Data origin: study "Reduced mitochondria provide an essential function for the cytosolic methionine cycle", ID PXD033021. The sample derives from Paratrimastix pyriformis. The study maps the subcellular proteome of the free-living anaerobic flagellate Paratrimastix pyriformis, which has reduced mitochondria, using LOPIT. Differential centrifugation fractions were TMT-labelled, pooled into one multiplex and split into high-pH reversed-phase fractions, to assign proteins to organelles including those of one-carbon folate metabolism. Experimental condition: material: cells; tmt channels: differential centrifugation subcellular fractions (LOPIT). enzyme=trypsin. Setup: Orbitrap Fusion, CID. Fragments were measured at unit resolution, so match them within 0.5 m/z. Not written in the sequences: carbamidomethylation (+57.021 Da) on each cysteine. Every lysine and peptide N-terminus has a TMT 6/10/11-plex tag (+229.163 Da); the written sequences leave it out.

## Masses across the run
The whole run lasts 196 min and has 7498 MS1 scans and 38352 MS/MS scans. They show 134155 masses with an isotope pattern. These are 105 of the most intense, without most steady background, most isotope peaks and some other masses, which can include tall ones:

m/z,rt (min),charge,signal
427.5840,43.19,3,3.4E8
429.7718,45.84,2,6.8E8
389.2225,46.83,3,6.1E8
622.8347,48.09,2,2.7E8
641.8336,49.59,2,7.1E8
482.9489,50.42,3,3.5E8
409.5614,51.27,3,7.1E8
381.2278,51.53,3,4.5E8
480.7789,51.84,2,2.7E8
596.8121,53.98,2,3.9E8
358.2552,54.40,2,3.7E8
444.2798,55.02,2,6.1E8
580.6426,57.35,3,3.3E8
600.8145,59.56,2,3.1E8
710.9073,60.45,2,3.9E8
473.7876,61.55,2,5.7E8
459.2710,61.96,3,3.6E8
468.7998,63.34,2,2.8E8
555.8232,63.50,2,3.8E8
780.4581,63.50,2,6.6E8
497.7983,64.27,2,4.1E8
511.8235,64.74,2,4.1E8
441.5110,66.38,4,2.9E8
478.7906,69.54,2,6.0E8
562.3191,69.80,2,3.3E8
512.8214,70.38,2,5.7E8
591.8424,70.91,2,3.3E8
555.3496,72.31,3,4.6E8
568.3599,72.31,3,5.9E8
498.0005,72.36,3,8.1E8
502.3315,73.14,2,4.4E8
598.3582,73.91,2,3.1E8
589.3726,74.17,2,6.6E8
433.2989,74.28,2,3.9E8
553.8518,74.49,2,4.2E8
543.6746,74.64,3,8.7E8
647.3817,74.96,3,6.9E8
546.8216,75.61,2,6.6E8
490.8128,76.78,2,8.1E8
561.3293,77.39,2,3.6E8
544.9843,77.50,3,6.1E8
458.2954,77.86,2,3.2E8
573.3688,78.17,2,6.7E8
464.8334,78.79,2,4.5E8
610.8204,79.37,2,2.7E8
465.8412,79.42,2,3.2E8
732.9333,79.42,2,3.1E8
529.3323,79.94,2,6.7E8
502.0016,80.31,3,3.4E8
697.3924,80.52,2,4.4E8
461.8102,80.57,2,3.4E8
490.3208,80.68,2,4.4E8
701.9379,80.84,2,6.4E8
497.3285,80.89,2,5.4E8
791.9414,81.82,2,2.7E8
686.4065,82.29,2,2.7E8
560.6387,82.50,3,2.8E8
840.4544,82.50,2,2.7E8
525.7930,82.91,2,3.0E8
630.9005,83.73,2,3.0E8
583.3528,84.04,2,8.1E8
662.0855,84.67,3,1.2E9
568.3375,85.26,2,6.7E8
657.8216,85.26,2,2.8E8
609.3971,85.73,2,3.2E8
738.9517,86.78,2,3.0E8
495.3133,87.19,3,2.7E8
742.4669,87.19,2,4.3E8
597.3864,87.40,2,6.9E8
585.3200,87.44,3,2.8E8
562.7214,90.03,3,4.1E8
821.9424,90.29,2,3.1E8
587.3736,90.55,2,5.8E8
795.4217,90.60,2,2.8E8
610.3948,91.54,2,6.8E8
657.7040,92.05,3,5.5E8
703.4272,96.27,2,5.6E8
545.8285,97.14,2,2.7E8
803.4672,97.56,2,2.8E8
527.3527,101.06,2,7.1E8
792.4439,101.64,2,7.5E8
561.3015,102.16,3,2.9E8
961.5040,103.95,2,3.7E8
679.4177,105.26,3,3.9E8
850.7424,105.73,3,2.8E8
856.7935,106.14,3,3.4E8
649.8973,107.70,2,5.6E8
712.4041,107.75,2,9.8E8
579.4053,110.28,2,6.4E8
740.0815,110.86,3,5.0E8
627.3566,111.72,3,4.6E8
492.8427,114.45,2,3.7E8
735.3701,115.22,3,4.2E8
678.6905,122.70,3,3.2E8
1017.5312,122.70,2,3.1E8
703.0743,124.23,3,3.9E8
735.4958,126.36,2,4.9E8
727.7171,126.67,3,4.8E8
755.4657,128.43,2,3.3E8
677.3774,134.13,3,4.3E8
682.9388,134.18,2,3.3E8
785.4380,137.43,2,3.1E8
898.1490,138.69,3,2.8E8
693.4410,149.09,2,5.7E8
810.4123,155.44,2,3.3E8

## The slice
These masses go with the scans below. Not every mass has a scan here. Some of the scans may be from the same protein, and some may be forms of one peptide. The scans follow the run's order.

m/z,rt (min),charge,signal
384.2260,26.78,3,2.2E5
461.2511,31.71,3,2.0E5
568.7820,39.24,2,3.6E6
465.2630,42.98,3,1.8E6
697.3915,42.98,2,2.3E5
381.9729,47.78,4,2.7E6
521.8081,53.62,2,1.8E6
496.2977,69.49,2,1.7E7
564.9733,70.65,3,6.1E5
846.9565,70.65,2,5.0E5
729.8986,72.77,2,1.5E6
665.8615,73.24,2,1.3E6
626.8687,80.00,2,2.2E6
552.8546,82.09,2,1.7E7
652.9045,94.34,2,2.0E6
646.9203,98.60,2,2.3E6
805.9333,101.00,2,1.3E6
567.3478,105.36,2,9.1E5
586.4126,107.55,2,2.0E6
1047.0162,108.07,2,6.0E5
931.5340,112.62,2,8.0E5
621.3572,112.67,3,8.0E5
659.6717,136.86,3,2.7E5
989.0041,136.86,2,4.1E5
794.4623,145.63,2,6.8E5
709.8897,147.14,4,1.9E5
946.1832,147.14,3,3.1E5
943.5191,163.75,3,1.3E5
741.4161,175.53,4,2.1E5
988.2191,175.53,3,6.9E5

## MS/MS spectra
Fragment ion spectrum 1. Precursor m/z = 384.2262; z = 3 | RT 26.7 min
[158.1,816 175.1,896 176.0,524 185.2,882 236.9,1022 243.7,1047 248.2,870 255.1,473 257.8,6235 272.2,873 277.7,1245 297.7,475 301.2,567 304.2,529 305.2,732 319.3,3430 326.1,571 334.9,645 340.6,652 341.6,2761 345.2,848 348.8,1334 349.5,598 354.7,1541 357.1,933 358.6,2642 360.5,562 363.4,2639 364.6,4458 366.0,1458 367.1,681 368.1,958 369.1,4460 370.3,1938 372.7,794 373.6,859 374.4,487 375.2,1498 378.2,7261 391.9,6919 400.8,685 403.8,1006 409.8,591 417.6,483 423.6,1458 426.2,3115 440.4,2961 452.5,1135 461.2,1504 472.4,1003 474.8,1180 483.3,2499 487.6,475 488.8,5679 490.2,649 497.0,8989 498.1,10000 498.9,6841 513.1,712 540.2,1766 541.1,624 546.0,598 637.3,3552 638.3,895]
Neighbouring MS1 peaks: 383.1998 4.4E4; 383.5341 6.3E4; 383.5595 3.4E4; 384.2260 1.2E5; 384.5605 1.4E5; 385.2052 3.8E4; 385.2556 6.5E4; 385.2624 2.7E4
Ion assignments: y(1)-NH3 = 158.1, y(1) = 175.1, y(3)^2 = 185.2, y(2)-NH3 = 255.1, b(3)^2 = 257.8, y(2) = 272.2, b(1) = 301.2, y(7)^2 = 319.3, b(5)^2 = 334.9, b(6)^2 = 363.4, y(3) = 369.1, precursor-H2O^3 = 378.2, b(7)^2 = 391.9, y(4) = 426.2, b(8)^2 = 440.4, y(5) = 483.3, b(9)^2 = 488.8, y(6) = 540.2, y(6) iso1 = 541.1, y(7) = 637.3, y(7) iso1 = 638.3
Peptide matches:
1) AGRPGGGPPR (very strong)
Source protein: Transcription factor (PAPYR_792, A0ABQ8UYX6)

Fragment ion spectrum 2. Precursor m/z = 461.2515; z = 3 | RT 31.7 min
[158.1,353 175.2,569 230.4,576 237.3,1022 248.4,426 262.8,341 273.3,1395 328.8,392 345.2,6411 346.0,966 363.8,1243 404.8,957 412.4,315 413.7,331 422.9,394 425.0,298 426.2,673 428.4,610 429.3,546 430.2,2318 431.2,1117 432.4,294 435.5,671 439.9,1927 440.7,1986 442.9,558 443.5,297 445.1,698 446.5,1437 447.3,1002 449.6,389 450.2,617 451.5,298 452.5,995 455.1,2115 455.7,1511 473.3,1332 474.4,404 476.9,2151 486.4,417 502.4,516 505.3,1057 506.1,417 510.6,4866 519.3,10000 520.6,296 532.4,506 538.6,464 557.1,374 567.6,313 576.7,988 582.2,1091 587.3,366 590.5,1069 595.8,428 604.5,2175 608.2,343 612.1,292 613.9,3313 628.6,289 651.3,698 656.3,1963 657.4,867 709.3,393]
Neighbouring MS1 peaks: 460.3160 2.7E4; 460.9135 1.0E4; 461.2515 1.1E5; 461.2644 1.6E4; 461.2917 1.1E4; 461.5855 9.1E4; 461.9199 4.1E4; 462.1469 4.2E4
Ion assignments: y(1) = 175.2, y(6)^2 = 328.8, b(1) = 345.2, b(4)^2 = 363.8, y(4) = 430.2, b(2) = 473.3, b(2) iso1 = 474.4, b(6)^2 = 476.9, b(7)^2 = 505.3, y(9)^2 = 519.3, b(9)^2 = 604.5, y(6) = 656.3, y(6) iso1 = 657.4
Peptide matches:
1) DQPRPEGPTR (moderate)
Source protein: Transcription factor (PAPYR_792, A0ABQ8UYX6), if the peptide is right

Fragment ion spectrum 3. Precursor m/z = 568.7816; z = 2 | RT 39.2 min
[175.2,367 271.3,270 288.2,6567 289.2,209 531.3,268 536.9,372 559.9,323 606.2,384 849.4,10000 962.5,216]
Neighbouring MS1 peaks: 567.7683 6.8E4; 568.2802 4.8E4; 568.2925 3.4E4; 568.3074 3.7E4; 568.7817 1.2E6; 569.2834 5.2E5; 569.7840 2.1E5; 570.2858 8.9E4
Ion assignments: y(1) = 175.2, y(2)-NH3 = 271.3, y(2) = 288.2, y(5) = 531.3, precursor-H2O^2 = 559.9, b(3) = 606.2, b(6) = 849.4, b(7) = 962.5
Peptide matches:
1) SCEAGDIR (strong)
Source protein: Transmembrane protein 43 (PAPYR_4636, A0ABQ8UJD6)

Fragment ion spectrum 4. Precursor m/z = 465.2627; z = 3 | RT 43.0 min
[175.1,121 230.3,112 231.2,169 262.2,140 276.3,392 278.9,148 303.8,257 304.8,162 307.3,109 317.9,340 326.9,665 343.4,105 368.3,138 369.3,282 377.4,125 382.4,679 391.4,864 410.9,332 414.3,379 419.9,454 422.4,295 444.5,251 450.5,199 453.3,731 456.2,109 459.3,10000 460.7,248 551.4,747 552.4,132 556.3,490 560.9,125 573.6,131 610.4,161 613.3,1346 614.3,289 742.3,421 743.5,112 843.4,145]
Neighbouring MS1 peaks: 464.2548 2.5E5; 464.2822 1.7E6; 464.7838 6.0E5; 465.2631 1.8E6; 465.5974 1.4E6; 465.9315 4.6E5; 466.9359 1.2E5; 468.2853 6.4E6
Ion assignments: b(3)^2 = 276.3, b(4)^2 = 326.9, b(5)-H2O^2 = 382.4, b(5)^2 = 391.4, b(6)-H2O^2 = 410.9, b(2) = 414.3, b(6)^2 = 419.9, y(8)^2 = 422.4, b(3) = 551.4, b(3) iso1 = 552.4, y(5) = 556.3, y(6) = 613.3, y(6) iso1 = 614.3, y(7) = 742.3, y(7) iso1 = 743.5, y(8) = 843.4
Peptide matches:
1) IAHTEGPANVR (very strong)
Source protein: Tubulin tyrosine ligase-related (PAPYR_2373, A0ABQ8UQ86)

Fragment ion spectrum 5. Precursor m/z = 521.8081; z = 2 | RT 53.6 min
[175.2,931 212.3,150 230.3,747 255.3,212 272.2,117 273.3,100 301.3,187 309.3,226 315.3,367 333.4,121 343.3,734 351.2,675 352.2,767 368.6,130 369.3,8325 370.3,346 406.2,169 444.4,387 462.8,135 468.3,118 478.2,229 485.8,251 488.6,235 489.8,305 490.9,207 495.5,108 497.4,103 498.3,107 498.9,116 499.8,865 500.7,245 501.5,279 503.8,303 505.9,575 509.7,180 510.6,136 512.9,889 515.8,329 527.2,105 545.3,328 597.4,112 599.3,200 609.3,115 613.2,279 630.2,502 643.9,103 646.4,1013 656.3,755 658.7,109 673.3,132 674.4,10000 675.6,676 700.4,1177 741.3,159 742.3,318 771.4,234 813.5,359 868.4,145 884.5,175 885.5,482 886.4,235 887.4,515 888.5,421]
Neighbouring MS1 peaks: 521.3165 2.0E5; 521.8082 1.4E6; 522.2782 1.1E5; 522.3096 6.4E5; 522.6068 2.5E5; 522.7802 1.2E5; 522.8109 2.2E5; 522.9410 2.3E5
Ion assignments: y(1) = 175.2, y(2)-NH3 = 255.3, a(1) = 315.3, b(1) = 343.3, y(3)-NH3 = 352.2, y(3) = 369.3, y(3) iso1 = 370.3, b(2) = 444.4, precursor-H2O^2 = 512.9, b(3) = 545.3, y(5) = 599.3, a(4) = 646.4, b(4) = 674.4, b(4) iso1 = 675.6, y(6) = 700.4, b(5) = 771.4
Peptide matches:
1) ITTEPPR (very strong)
Source protein: Dynein-1-beta heavy chain (PAPYR_7517, A0ABQ8UCW4)

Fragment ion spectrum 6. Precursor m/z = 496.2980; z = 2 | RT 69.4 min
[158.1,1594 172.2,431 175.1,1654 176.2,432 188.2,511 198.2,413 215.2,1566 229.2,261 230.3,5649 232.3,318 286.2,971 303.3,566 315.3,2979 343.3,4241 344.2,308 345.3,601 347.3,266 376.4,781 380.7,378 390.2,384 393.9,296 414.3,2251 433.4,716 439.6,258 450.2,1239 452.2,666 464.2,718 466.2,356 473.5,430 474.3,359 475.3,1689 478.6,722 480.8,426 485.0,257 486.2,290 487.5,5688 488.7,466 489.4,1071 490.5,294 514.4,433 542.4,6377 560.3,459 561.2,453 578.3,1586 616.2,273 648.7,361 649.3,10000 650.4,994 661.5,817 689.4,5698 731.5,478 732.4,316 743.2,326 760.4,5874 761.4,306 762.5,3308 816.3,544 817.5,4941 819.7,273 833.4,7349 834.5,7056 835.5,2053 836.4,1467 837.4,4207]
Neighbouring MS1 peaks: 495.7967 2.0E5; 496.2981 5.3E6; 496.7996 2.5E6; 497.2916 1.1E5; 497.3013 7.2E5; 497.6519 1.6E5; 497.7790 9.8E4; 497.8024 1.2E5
Ion assignments: y(1)-NH3 = 158.1, y(1) = 175.1, y(2) = 232.3, y(3)-NH3 = 286.2, a(1) = 315.3, b(1) = 343.3, b(2) = 414.3, y(4) = 450.2, precursor-H2O^2 = 487.5, a(3) = 514.4, b(3) = 542.4, y(5)-H2O = 560.3, y(5) = 578.3, y(6) = 649.3, y(6) iso1 = 650.4, b(4) = 689.4, b(5) = 760.4, b(5) iso1 = 761.4, b(6) = 817.5
Peptide matches:
1) IAQFAGR (very strong)
Source protein: Transmembrane protein 43 (PAPYR_4636, A0ABQ8UJD6)

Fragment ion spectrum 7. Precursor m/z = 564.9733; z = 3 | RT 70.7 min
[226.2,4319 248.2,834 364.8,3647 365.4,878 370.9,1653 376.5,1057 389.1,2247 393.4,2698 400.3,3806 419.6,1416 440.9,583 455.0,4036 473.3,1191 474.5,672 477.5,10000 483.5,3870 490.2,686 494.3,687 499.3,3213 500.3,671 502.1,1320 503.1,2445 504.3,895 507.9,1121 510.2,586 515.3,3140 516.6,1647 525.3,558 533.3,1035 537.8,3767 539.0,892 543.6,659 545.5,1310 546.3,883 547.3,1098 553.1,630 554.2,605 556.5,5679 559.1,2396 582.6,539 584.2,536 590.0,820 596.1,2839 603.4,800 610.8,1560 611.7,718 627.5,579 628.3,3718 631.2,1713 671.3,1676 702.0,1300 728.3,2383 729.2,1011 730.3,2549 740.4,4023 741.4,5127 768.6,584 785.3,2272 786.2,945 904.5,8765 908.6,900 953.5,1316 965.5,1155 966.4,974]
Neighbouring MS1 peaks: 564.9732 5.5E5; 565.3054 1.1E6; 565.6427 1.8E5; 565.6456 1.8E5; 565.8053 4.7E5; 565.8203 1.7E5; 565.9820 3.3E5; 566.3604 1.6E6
Ion assignments: y(7)^2 = 364.8, y(3)-NH3 = 389.1, y(8)^2 = 393.4, b(7)^2 = 455.0, y(10)^2 = 477.5, b(8)^2 = 483.5, y(4) = 503.1, b(3) = 515.3, precursor-H2O^3 = 559.1, y(12)^2 = 590.0, y(6) = 631.2, y(7) = 728.3, y(7) iso1 = 729.2, b(5) = 740.4, y(8) = 785.3, y(8) iso1 = 786.2, b(7) = 908.6, y(10) = 953.5, b(8) = 965.5
Peptide matches:
1) SVVPQPAGPGAPACR (strong)
Source protein: Tubulin tyrosine ligase-related (PAPYR_2373, A0ABQ8UQ86)

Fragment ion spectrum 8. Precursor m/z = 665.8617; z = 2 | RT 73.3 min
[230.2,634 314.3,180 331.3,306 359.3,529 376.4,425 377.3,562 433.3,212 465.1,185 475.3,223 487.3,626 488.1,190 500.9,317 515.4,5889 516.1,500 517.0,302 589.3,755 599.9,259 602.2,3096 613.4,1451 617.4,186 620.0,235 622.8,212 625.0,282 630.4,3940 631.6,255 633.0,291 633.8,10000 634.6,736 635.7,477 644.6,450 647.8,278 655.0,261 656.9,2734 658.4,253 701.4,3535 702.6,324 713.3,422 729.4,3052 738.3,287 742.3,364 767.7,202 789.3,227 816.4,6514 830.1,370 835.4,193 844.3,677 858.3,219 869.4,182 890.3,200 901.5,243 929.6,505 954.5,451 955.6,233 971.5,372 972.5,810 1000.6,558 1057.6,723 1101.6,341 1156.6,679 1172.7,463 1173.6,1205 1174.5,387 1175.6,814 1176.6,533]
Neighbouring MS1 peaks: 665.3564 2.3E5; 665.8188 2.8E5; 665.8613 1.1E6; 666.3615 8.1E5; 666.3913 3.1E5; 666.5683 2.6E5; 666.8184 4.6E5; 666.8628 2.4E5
Ion assignments: b(1) = 359.3, b(2) = 487.3, y(5) = 515.4, b(3) = 602.2, y(6)-NH3 = 613.4, y(6) = 630.4, precursor-H2O^2 = 656.9, b(4) = 701.4, y(7) = 729.4, b(5) = 816.4, a(6) = 901.5, b(6) = 929.6, y(9)-H2O = 954.5, y(9)-H2O iso1 = 955.6, y(9) = 972.5, b(7) = 1000.6, b(8) = 1057.6, b(9) = 1156.6
Peptide matches:
1) EQDVDLAGVR (very strong)
Source protein: Separase (PAPYR_1249, A0ABQ8UWF0)

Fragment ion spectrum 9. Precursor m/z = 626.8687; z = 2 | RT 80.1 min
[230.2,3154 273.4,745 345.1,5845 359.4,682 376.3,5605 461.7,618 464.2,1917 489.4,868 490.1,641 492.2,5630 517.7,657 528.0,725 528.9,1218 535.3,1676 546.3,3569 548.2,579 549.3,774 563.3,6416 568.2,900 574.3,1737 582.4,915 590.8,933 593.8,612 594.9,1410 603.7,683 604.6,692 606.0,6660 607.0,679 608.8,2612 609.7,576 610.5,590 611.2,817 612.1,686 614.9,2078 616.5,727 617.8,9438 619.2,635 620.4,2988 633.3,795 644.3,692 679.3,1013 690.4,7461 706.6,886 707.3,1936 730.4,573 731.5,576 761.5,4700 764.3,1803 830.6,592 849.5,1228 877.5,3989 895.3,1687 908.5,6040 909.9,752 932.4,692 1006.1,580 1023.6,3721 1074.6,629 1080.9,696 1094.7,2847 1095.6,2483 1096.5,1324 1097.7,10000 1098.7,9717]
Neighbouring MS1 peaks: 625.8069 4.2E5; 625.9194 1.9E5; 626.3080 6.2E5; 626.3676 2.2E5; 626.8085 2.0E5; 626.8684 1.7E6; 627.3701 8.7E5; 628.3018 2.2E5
Ion assignments: b(1) = 345.1, y(1) = 376.3, a(2) = 464.2, y(2) = 489.4, b(2) = 492.2, a(3) = 535.3, y(3) = 546.3, b(3) = 563.3, precursor-H2O^2 = 617.8, b(4) = 620.4, y(4) = 633.3, a(5) = 679.3, y(5) = 690.4, b(5) = 707.3, y(6) = 761.5, b(6) = 764.3, b(7) = 877.5, y(7) = 908.5
Peptide matches:
1) DFAGSGLK (very strong)
Source protein: Transcription factor (PAPYR_792, A0ABQ8UYX6)

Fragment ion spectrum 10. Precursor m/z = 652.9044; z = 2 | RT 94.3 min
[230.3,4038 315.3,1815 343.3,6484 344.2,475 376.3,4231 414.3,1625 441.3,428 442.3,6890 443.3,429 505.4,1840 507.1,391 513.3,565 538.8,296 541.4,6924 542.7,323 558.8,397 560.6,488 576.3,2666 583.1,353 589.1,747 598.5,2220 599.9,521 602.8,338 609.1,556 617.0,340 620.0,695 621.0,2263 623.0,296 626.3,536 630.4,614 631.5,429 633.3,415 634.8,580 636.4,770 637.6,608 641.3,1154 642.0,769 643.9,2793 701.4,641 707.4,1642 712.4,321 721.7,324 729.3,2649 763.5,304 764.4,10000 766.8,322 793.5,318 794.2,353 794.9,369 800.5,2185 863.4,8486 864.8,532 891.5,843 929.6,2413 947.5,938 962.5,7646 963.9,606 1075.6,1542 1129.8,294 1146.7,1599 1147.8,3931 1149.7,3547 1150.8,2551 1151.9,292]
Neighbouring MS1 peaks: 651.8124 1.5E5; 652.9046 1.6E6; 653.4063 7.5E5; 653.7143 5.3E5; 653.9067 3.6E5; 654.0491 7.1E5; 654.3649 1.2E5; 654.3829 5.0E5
Ion assignments: a(1) = 315.3, b(1) = 343.3, y(1) = 376.3, a(2) = 414.3, b(2) = 442.3, b(2) iso1 = 443.3, y(2) = 505.4, a(3) = 513.3, b(3) = 541.4, y(3) = 576.3, b(4) = 598.5, precursor-H2O^2 = 643.9, y(4) = 707.4, b(5) = 729.3, y(5) = 764.4, b(6) = 800.5, y(6) = 863.4, b(7) = 929.6, y(7) = 962.5
Peptide matches:
1) LVVGMAEK (very strong)
Source protein: Dynein-1-beta heavy chain (PAPYR_7517, A0ABQ8UCW4)

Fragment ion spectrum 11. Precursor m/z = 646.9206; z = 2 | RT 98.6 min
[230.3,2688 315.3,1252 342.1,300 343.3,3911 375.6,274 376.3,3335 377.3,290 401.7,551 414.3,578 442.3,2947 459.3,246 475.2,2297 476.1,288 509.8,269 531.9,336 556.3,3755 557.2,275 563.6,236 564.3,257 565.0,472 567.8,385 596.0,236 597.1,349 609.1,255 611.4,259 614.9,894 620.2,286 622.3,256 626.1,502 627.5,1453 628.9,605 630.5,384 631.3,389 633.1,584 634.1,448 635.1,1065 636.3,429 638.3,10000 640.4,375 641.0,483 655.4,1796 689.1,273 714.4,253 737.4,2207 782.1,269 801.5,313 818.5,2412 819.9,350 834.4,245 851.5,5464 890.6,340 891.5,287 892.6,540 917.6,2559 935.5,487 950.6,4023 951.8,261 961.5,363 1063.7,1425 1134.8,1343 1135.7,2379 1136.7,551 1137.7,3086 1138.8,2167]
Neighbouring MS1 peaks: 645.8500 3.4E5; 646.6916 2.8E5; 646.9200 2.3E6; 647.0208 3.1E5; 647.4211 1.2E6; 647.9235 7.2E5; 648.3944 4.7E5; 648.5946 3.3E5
Ion assignments: a(1) = 315.3, b(1) = 343.3, y(1) = 376.3, y(1) iso1 = 377.3, a(2) = 414.3, b(2) = 442.3, y(2) = 475.2, y(2) iso1 = 476.1, b(3) = 556.3, b(3) iso1 = 557.2, a(4) = 627.5, b(4) = 655.4, y(4) = 737.4, b(5)-NH3 = 801.5, b(5) = 818.5, y(5)-NH3 = 834.4, y(5) = 851.5, b(6) = 917.6, y(6) = 950.6, y(6) iso1 = 951.8
Peptide matches:
1) LVNVYVK (very strong)
Source protein: Dynein-1-beta heavy chain (PAPYR_7517, A0ABQ8UCW4)

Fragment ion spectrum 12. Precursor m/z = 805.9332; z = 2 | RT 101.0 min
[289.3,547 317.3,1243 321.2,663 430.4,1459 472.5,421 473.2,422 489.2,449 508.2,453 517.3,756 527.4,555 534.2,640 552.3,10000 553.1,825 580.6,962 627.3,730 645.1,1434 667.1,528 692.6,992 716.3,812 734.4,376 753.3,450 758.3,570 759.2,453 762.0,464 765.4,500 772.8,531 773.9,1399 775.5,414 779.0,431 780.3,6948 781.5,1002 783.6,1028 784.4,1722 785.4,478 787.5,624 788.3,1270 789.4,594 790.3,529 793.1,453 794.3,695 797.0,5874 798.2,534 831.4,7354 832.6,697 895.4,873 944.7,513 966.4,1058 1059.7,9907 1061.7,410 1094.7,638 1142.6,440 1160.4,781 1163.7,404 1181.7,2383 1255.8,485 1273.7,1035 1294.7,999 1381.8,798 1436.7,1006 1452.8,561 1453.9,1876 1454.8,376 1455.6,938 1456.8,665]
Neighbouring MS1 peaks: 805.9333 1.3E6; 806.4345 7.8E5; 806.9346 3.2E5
Ion assignments: a(1) = 289.3, b(1) = 317.3, y(2)-NH3 = 321.2, b(2) = 430.4, a(3) = 489.2, b(3) = 517.3, y(4)-H2O = 534.2, y(4) = 552.3, y(4) iso1 = 553.1, b(4)-H2O = 627.3, b(4) = 645.1, y(5) = 667.1, b(5) = 716.3, y(6) = 780.3, precursor-H2O^2 = 797.0, b(6) = 831.4, y(7) = 895.4, y(8) = 966.4, b(8) = 1059.7, y(9) = 1094.7, b(9)-H2O = 1142.6, b(9) = 1160.4, y(10) = 1181.7, b(10)-H2O = 1255.8, b(10) = 1273.7, y(11) = 1294.7, b(11) = 1436.7
Peptide matches:
1) SISQADLDTLYR (very strong)
Source protein: Tubulin polyglutamylase TTLL6 (PAPYR_2728, A0ABQ8UNX8)

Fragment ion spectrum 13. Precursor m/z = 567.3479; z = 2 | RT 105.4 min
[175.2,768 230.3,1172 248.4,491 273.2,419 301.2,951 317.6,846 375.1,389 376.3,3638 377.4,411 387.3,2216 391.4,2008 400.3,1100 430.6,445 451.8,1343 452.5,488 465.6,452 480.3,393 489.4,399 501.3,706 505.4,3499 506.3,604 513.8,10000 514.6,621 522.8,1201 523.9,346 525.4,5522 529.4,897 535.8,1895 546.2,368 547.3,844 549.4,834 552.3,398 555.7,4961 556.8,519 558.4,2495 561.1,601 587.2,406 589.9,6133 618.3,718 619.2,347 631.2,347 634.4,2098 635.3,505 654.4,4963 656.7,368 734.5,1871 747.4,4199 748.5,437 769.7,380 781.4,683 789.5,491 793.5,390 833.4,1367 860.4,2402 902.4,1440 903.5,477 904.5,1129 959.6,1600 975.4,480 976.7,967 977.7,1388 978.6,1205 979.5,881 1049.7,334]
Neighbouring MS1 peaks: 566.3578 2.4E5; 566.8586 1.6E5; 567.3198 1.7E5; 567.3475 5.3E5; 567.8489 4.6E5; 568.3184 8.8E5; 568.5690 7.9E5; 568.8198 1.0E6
Ion assignments: y(1) = 175.2, a(1) = 273.2, b(1) = 301.2, y(3) = 387.3, b(2) = 400.3, b(3)-H2O = 529.4, b(3) = 547.3, precursor-H2O^2 = 558.4, b(4) = 618.3, b(4) iso1 = 619.2, y(6) = 734.5, b(5) = 747.4, b(5) iso1 = 748.5, y(7) = 833.4, b(6) = 860.4, b(7) = 959.6
Peptide matches:
1) AVFAELVR (strong)
Source protein: Uncharacterized protein (PAPYR_921, A0ABQ8UT47)

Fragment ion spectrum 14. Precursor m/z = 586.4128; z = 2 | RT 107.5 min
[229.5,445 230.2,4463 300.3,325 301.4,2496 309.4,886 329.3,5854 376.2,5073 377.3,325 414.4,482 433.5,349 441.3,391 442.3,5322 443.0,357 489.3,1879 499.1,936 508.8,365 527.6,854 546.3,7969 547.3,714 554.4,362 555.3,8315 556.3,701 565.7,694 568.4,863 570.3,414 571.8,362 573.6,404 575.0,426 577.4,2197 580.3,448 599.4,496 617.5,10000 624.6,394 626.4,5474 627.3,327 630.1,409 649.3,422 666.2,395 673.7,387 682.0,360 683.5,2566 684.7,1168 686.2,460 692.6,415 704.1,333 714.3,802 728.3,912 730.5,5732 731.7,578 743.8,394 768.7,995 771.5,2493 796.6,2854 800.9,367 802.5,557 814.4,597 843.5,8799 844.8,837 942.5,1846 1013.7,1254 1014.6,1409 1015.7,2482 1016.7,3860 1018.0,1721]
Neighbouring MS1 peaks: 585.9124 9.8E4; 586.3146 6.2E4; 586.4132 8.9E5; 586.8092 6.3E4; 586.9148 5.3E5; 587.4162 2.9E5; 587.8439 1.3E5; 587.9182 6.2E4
Ion assignments: y(4)^2 = 309.4, b(1) = 329.3, y(1) = 376.2, y(1) iso1 = 377.3, a(2) = 414.4, b(2) = 442.3, y(2) = 489.3, y(3) = 546.3, y(3) iso1 = 547.3, b(3) = 555.3, b(3) iso1 = 556.3, precursor-H2O^2 = 577.4, y(4)-H2O = 599.4, y(4) = 617.5, b(4) = 626.4, b(4) iso1 = 627.3, b(5) = 683.5, b(5) iso1 = 684.7, y(5) = 730.5, y(5) iso1 = 731.7, b(6) = 796.6, y(6) = 843.5
Peptide matches:
1) VLLAGIK (very strong)
Source protein: Tubulin tyrosine ligase-related (PAPYR_2373, A0ABQ8UQ86)

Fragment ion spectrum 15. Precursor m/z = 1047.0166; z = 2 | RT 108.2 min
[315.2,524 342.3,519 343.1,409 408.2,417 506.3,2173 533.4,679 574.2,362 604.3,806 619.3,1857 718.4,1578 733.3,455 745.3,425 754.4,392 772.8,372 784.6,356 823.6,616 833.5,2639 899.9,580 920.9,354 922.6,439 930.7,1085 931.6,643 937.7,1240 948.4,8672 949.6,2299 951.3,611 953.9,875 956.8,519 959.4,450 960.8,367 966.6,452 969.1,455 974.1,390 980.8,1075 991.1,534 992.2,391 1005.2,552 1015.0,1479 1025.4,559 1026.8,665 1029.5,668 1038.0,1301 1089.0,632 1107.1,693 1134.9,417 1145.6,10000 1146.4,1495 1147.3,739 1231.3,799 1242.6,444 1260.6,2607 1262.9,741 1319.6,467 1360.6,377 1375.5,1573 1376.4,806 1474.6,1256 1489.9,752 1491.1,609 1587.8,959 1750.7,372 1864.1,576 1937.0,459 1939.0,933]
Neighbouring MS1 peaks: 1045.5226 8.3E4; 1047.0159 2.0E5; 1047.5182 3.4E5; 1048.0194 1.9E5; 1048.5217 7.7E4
Ion assignments: a(1) = 315.2, b(2) = 506.3, y(5) = 533.4, y(6) = 604.3, b(3) = 619.3, b(4) = 718.4, y(7) = 733.3, b(5) = 833.5, b(6)-H2O = 930.7, b(6)-H2O iso1 = 931.6, b(6) = 948.4, b(6) iso1 = 949.6, precursor-H2O^2 = 1038.0, y(11) = 1145.6, y(11) iso1 = 1146.4, y(12)-H2O = 1242.6, y(12) = 1260.6, b(10) = 1360.6, y(13) = 1375.5, y(13) iso1 = 1376.4, y(14) = 1474.6, b(11) = 1489.9, y(15) = 1587.8, y(16) = 1750.7
Peptide matches:
1) LYLVDDGPEEEAATEGR (very strong)
Source protein: Transcription factor (PAPYR_792, A0ABQ8UYX6)

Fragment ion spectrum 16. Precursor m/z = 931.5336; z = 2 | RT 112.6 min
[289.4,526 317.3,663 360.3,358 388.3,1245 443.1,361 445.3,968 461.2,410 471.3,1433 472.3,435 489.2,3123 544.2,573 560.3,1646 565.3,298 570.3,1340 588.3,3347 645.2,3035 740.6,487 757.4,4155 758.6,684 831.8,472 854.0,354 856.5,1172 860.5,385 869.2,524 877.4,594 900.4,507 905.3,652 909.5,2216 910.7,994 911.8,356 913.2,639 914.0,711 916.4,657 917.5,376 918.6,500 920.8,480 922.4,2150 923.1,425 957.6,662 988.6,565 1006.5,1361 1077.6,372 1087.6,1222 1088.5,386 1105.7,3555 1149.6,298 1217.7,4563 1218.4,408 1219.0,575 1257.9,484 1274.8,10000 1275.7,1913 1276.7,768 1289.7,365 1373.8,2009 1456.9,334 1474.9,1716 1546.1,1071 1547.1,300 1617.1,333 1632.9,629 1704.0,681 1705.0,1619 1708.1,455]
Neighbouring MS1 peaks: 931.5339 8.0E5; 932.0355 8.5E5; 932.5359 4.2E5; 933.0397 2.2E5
Ion assignments: a(1) = 289.4, b(1) = 317.3, a(2) = 360.3, b(2) = 388.3, a(3) = 461.2, b(3)-H2O = 471.3, b(3) = 489.2, a(4) = 560.3, b(4)-H2O = 570.3, b(4) = 588.3, b(5) = 645.2, y(7)-NH3 = 740.6, y(7) = 757.4, y(7) iso1 = 758.6, y(8) = 856.5, a(7) = 877.4, precursor-H2O^2 = 922.4, y(9) = 957.6, b(8)-H2O = 988.6, b(8) = 1006.5, a(9) = 1077.6, b(9)-H2O = 1087.6, b(9)-H2O iso1 = 1088.5, b(9) = 1105.7, y(11) = 1217.7, y(12) = 1274.8, y(12) iso1 = 1275.7, b(11) = 1289.7, y(13) = 1373.8, y(14)-H2O = 1456.9, y(14) = 1474.9, y(15) = 1546.1, y(15) iso1 = 1547.1, b(14) = 1617.1
Peptide matches:
1) SATVGPYTVPSTILAR (very strong)
Source protein: Transmembrane protein 43 (PAPYR_4636, A0ABQ8UJD6)

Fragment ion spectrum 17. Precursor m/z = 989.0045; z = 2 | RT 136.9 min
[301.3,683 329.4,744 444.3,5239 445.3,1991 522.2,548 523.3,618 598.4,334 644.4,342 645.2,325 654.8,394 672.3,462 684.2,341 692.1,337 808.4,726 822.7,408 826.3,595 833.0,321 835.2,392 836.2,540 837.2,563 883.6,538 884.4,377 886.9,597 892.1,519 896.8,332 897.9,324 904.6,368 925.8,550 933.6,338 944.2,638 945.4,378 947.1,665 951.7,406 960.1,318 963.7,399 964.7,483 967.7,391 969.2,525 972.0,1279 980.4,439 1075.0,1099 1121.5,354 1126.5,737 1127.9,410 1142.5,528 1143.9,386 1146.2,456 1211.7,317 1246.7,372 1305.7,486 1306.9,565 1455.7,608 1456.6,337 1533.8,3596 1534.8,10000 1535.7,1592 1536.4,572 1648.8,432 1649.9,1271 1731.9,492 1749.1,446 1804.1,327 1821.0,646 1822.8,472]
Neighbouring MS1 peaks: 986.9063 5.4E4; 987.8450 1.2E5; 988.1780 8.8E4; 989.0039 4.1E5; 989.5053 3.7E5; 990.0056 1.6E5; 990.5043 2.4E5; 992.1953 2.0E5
Ion assignments: a(1) = 301.3, b(2) = 444.3, b(2) iso1 = 445.3, y(4) = 522.2, b(3)-H2O = 523.3, a(4) = 644.4, b(4) = 672.3, b(7) = 1126.5, y(9) = 1142.5, y(10) = 1305.7, b(10) = 1455.7, b(10) iso1 = 1456.6, y(12) = 1533.8, y(13) = 1648.8
Peptide matches:
1) VDPMYQYSLEAYLR (very strong)
Source protein: Dynein-1-beta heavy chain (PAPYR_7517, A0ABQ8UCW4)

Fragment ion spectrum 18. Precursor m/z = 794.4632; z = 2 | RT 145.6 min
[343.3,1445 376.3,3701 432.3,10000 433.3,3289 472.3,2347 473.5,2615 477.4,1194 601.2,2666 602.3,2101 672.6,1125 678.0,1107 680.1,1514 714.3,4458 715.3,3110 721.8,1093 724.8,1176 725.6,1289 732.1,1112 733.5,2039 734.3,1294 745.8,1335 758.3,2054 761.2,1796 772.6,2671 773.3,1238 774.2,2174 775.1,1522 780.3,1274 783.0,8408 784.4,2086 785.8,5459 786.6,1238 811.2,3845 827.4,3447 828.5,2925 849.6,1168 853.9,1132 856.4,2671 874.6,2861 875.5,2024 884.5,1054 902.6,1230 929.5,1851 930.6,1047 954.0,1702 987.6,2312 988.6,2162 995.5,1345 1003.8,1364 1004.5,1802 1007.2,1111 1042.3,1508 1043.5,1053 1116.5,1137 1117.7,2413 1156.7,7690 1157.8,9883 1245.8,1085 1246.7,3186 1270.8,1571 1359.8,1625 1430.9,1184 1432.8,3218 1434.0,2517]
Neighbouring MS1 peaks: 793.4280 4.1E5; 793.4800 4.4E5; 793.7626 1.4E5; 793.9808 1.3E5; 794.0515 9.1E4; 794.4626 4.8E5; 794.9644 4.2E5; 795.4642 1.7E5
Ion assignments: b(1) = 343.3, y(4) = 432.3, y(4) iso1 = 433.3, b(2) = 472.3, b(3) = 601.2, b(4) = 714.3, y(7) = 761.2, precursor-H2O^2 = 785.8, b(5) = 827.4, y(8)-H2O = 856.4, y(8) = 874.6, y(8) iso1 = 875.5, y(9) = 987.6, y(10) = 1116.5, b(8) = 1156.7, y(11) = 1245.8
Peptide matches:
1) LEEIITLDLSGR (moderate)
Source protein: Tubulin tyrosine ligase-related (PAPYR_2373, A0ABQ8UQ86), if the peptide is right

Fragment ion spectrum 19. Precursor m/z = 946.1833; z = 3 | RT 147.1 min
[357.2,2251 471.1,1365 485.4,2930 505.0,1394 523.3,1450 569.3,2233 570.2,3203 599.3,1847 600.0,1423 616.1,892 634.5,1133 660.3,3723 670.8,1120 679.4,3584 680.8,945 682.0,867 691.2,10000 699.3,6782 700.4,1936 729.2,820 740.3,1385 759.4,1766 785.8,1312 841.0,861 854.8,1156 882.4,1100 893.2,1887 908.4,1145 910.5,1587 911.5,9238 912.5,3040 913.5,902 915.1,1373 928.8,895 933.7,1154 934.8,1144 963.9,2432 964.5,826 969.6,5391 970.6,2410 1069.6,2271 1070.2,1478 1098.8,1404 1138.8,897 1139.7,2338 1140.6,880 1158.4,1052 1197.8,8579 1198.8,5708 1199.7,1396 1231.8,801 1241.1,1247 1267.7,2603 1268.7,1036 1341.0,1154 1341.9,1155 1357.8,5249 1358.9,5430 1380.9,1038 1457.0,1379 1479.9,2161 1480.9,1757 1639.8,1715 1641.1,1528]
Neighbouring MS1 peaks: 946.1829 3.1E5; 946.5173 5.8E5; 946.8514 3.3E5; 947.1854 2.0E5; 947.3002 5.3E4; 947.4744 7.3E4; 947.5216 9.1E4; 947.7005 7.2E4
Ion assignments: y(6)^2 = 485.4, y(2) = 523.3, b(3) = 570.2, y(3) = 660.3, y(9)^2 = 679.4, b(10)^2 = 691.2, b(4) = 699.3, b(4) iso1 = 700.4, y(10)^2 = 729.2, b(11)^2 = 740.3, y(4) = 759.4, y(11)^2 = 785.8, b(6) = 911.5, b(6) iso1 = 912.5, y(13)^2 = 915.1, y(14)^2 = 963.9, y(6) = 969.6, y(6) iso1 = 970.6, y(16)^2 = 1069.6, b(8) = 1139.7, b(8) iso1 = 1140.6, y(8) = 1197.8, y(8) iso1 = 1198.8, b(9) = 1267.7, b(9) iso1 = 1268.7, y(9) = 1357.8, y(9) iso1 = 1358.9, b(10) = 1380.9, y(10) = 1457.0, b(11) = 1479.9, b(11) iso1 = 1480.9, b(12) = 1639.8
Peptide matches:
1) QLVEPDPMQLVCPMPIVHFK (very strong)
Source protein: Dynein-1-beta heavy chain (PAPYR_7517, A0ABQ8UCW4)

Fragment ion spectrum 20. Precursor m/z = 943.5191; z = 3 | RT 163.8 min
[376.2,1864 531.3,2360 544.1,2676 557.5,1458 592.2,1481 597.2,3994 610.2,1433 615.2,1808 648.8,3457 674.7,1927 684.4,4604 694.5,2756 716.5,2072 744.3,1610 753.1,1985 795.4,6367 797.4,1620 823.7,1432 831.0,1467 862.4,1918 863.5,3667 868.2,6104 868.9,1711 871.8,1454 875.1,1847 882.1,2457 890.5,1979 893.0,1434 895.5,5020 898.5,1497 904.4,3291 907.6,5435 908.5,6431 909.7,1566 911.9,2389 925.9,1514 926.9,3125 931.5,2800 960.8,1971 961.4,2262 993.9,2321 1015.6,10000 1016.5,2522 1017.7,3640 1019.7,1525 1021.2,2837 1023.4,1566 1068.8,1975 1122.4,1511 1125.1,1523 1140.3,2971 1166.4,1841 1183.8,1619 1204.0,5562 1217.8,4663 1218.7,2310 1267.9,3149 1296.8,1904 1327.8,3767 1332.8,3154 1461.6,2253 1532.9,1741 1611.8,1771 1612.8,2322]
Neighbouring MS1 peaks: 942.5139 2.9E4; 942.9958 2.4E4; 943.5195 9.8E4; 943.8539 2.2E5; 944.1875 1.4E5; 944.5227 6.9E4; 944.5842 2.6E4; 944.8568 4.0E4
Ion assignments: y(4) = 531.3, b(12)^2 = 648.8, b(13)^2 = 684.4, y(6) = 795.4, y(14)^2 = 823.7, y(7)-H2O = 890.5, b(17)-H2O^2 = 895.5, y(16)-H2O^2 = 898.5, b(17)^2 = 904.4, y(16)^2 = 907.6, y(7) = 908.5, b(18)^2 = 961.4, b(9) = 1015.6, b(9) iso1 = 1016.5, b(19)^2 = 1017.7, b(11) = 1183.8, y(10) = 1217.8, y(10) iso1 = 1218.7, b(12) = 1296.8, b(24)^2 = 1327.8, y(11) = 1332.8, y(12) = 1461.6, y(13) = 1532.9, b(15) = 1611.8
Peptide matches:
1) VAGGTPGVFPALAEDPVILTYDQLR (very strong)
Source protein: DDB1-CUL4 associated factor (PAPYR_8377, A0ABQ8UG83)

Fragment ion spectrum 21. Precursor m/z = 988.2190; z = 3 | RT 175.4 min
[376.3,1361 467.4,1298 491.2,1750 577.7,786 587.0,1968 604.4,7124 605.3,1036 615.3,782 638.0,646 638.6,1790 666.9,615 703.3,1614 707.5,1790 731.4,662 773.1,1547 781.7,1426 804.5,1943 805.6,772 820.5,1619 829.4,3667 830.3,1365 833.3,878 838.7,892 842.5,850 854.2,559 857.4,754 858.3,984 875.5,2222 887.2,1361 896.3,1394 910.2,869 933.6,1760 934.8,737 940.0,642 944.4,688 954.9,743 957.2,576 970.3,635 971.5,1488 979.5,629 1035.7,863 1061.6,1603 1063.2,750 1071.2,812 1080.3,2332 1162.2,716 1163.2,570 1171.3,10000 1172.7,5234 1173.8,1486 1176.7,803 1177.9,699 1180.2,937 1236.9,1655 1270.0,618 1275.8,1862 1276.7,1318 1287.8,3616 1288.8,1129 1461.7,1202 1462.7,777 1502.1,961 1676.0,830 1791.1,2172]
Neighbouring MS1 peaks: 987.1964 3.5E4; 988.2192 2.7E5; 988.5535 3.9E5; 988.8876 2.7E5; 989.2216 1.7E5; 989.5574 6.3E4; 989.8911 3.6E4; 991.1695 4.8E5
Ion assignments: y(1) = 376.3, b(7)^2 = 467.4, y(2) = 491.2, y(9)^2 = 587.0, y(3) = 604.4, y(3) iso1 = 605.3, b(10)^2 = 638.6, b(11)^2 = 666.9, b(5) = 707.5, b(12)^2 = 731.4, b(13)-H2O^2 = 773.1, y(5) = 804.5, y(5) iso1 = 805.6, b(6) = 820.5, b(14)-H2O^2 = 829.4, b(14)^2 = 838.7, y(6) = 875.5, b(15)-H2O^2 = 887.2, b(15)^2 = 896.3, b(7) = 933.6, b(16)^2 = 944.4, y(7)-NH3 = 971.5, b(18)-H2O^2 = 1035.7, b(8) = 1061.6, y(18)-H2O^2 = 1063.2, b(19)-H2O^2 = 1071.2, b(19)^2 = 1080.3, b(21)-H2O^2 = 1171.3, y(9) = 1172.7, y(9) iso1 = 1173.8, b(9) = 1176.7, b(9) iso1 = 1177.9, b(21)^2 = 1180.2, b(22)^2 = 1236.9, b(10) = 1275.8, b(10) iso1 = 1276.7, y(10) = 1287.8, y(10) iso1 = 1288.8, b(12) = 1461.7, b(12) iso1 = 1462.7, b(14) = 1676.0
Peptide matches:
1) FGSSVLLQDVGETLDPSLATVIDK (very strong)
Source protein: Dynein-1-beta heavy chain (PAPYR_7517, A0ABQ8UCW4)

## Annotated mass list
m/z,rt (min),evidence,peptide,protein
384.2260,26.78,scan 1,AGRPGGGPPR,Transcription factor (A0ABQ8UYX6)
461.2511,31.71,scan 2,DQPRPEGPTR (uncertain),"Transcription factor (A0ABQ8UYX6), if the peptide is right"
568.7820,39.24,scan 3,SCEAGDIR,Transmembrane protein 43 (A0ABQ8UJD6)
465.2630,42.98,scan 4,IAHTEGPANVR,Tubulin tyrosine ligase-related (A0ABQ8UQ86)
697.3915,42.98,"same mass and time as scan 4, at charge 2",IAHTEGPANVR,Tubulin tyrosine ligase-related (A0ABQ8UQ86)
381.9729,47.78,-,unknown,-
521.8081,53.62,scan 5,ITTEPPR,Dynein-1-beta heavy chain (A0ABQ8UCW4)
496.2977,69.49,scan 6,IAQFAGR,Transmembrane protein 43 (A0ABQ8UJD6)
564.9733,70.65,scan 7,SVVPQPAGPGAPACR,Tubulin tyrosine ligase-related (A0ABQ8UQ86)
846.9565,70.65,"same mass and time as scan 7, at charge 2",SVVPQPAGPGAPACR,Tubulin tyrosine ligase-related (A0ABQ8UQ86)
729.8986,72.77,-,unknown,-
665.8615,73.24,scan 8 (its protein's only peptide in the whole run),EQDVDLAGVR,Separase (A0ABQ8UWF0) (rests on one peptide)
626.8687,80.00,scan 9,DFAGSGLK,Transcription factor (A0ABQ8UYX6)
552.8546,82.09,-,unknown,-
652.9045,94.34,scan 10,LVVGMAEK,Dynein-1-beta heavy chain (A0ABQ8UCW4)
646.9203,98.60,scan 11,LVNVYVK,Dynein-1-beta heavy chain (A0ABQ8UCW4)
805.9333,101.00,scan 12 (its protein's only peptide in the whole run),SISQADLDTLYR,Tubulin polyglutamylase TTLL6 (A0ABQ8UNX8) (rests on one peptide)
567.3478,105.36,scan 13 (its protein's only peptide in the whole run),AVFAELVR,Uncharacterized protein (A0ABQ8UT47) (rests on one peptide)
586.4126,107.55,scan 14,VLLAGIK,Tubulin tyrosine ligase-related (A0ABQ8UQ86)
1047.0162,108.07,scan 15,LYLVDDGPEEEAATEGR,Transcription factor (A0ABQ8UYX6)
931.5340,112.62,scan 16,SATVGPYTVPSTILAR,Transmembrane protein 43 (A0ABQ8UJD6)
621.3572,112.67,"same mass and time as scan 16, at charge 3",SATVGPYTVPSTILAR,Transmembrane protein 43 (A0ABQ8UJD6)
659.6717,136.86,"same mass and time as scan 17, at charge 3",VDPMYQYSLEAYLR,Dynein-1-beta heavy chain (A0ABQ8UCW4)
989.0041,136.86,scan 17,VDPMYQYSLEAYLR,Dynein-1-beta heavy chain (A0ABQ8UCW4)
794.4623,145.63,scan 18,LEEIITLDLSGR (uncertain),"Tubulin tyrosine ligase-related (A0ABQ8UQ86), if the peptide is right"
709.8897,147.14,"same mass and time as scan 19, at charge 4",QLVEPDPMQLVCPMPIVHFK,Dynein-1-beta heavy chain (A0ABQ8UCW4)
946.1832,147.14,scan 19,QLVEPDPMQLVCPMPIVHFK,Dynein-1-beta heavy chain (A0ABQ8UCW4)
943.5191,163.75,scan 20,VAGGTPGVFPALAEDPVILTYDQLR,DDB1-CUL4 associated factor (A0ABQ8UG83)
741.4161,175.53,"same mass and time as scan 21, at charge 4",FGSSVLLQDVGETLDPSLATVIDK,Dynein-1-beta heavy chain (A0ABQ8UCW4)
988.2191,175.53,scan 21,FGSSVLLQDVGETLDPSLATVIDK,Dynein-1-beta heavy chain (A0ABQ8UCW4)

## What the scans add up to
- Scans 1, 9 and 15: 3 peptides of Transcription factor (PAPYR_792, A0ABQ8UYX6). These scans cover residues 409-425, 672-681 and 850-857 of its 953 residues. Scan 2 may belong here too.
- Scans 3, 6 and 16: 3 peptides of Transmembrane protein 43 (PAPYR_4636, A0ABQ8UJD6). These scans cover residues 177-192, 238-244 and 260-267 of its 417 residues.
- Scans 4, 7 and 14: 3 peptides of Tubulin tyrosine ligase-related (PAPYR_2373, A0ABQ8UQ86). These scans cover residues 468-478, 522-528 and 1064-1078 of its 1176 residues. Scan 18 may belong here too.
- Scans 5, 10, 11, 17, 19 and 21: 6 peptides of Dynein-1-beta heavy chain (PAPYR_7517, A0ABQ8UCW4). These scans cover residues 30-53, 133-140, 225-238, 550-556, 666-672 and 957-976 of its 1044 residues.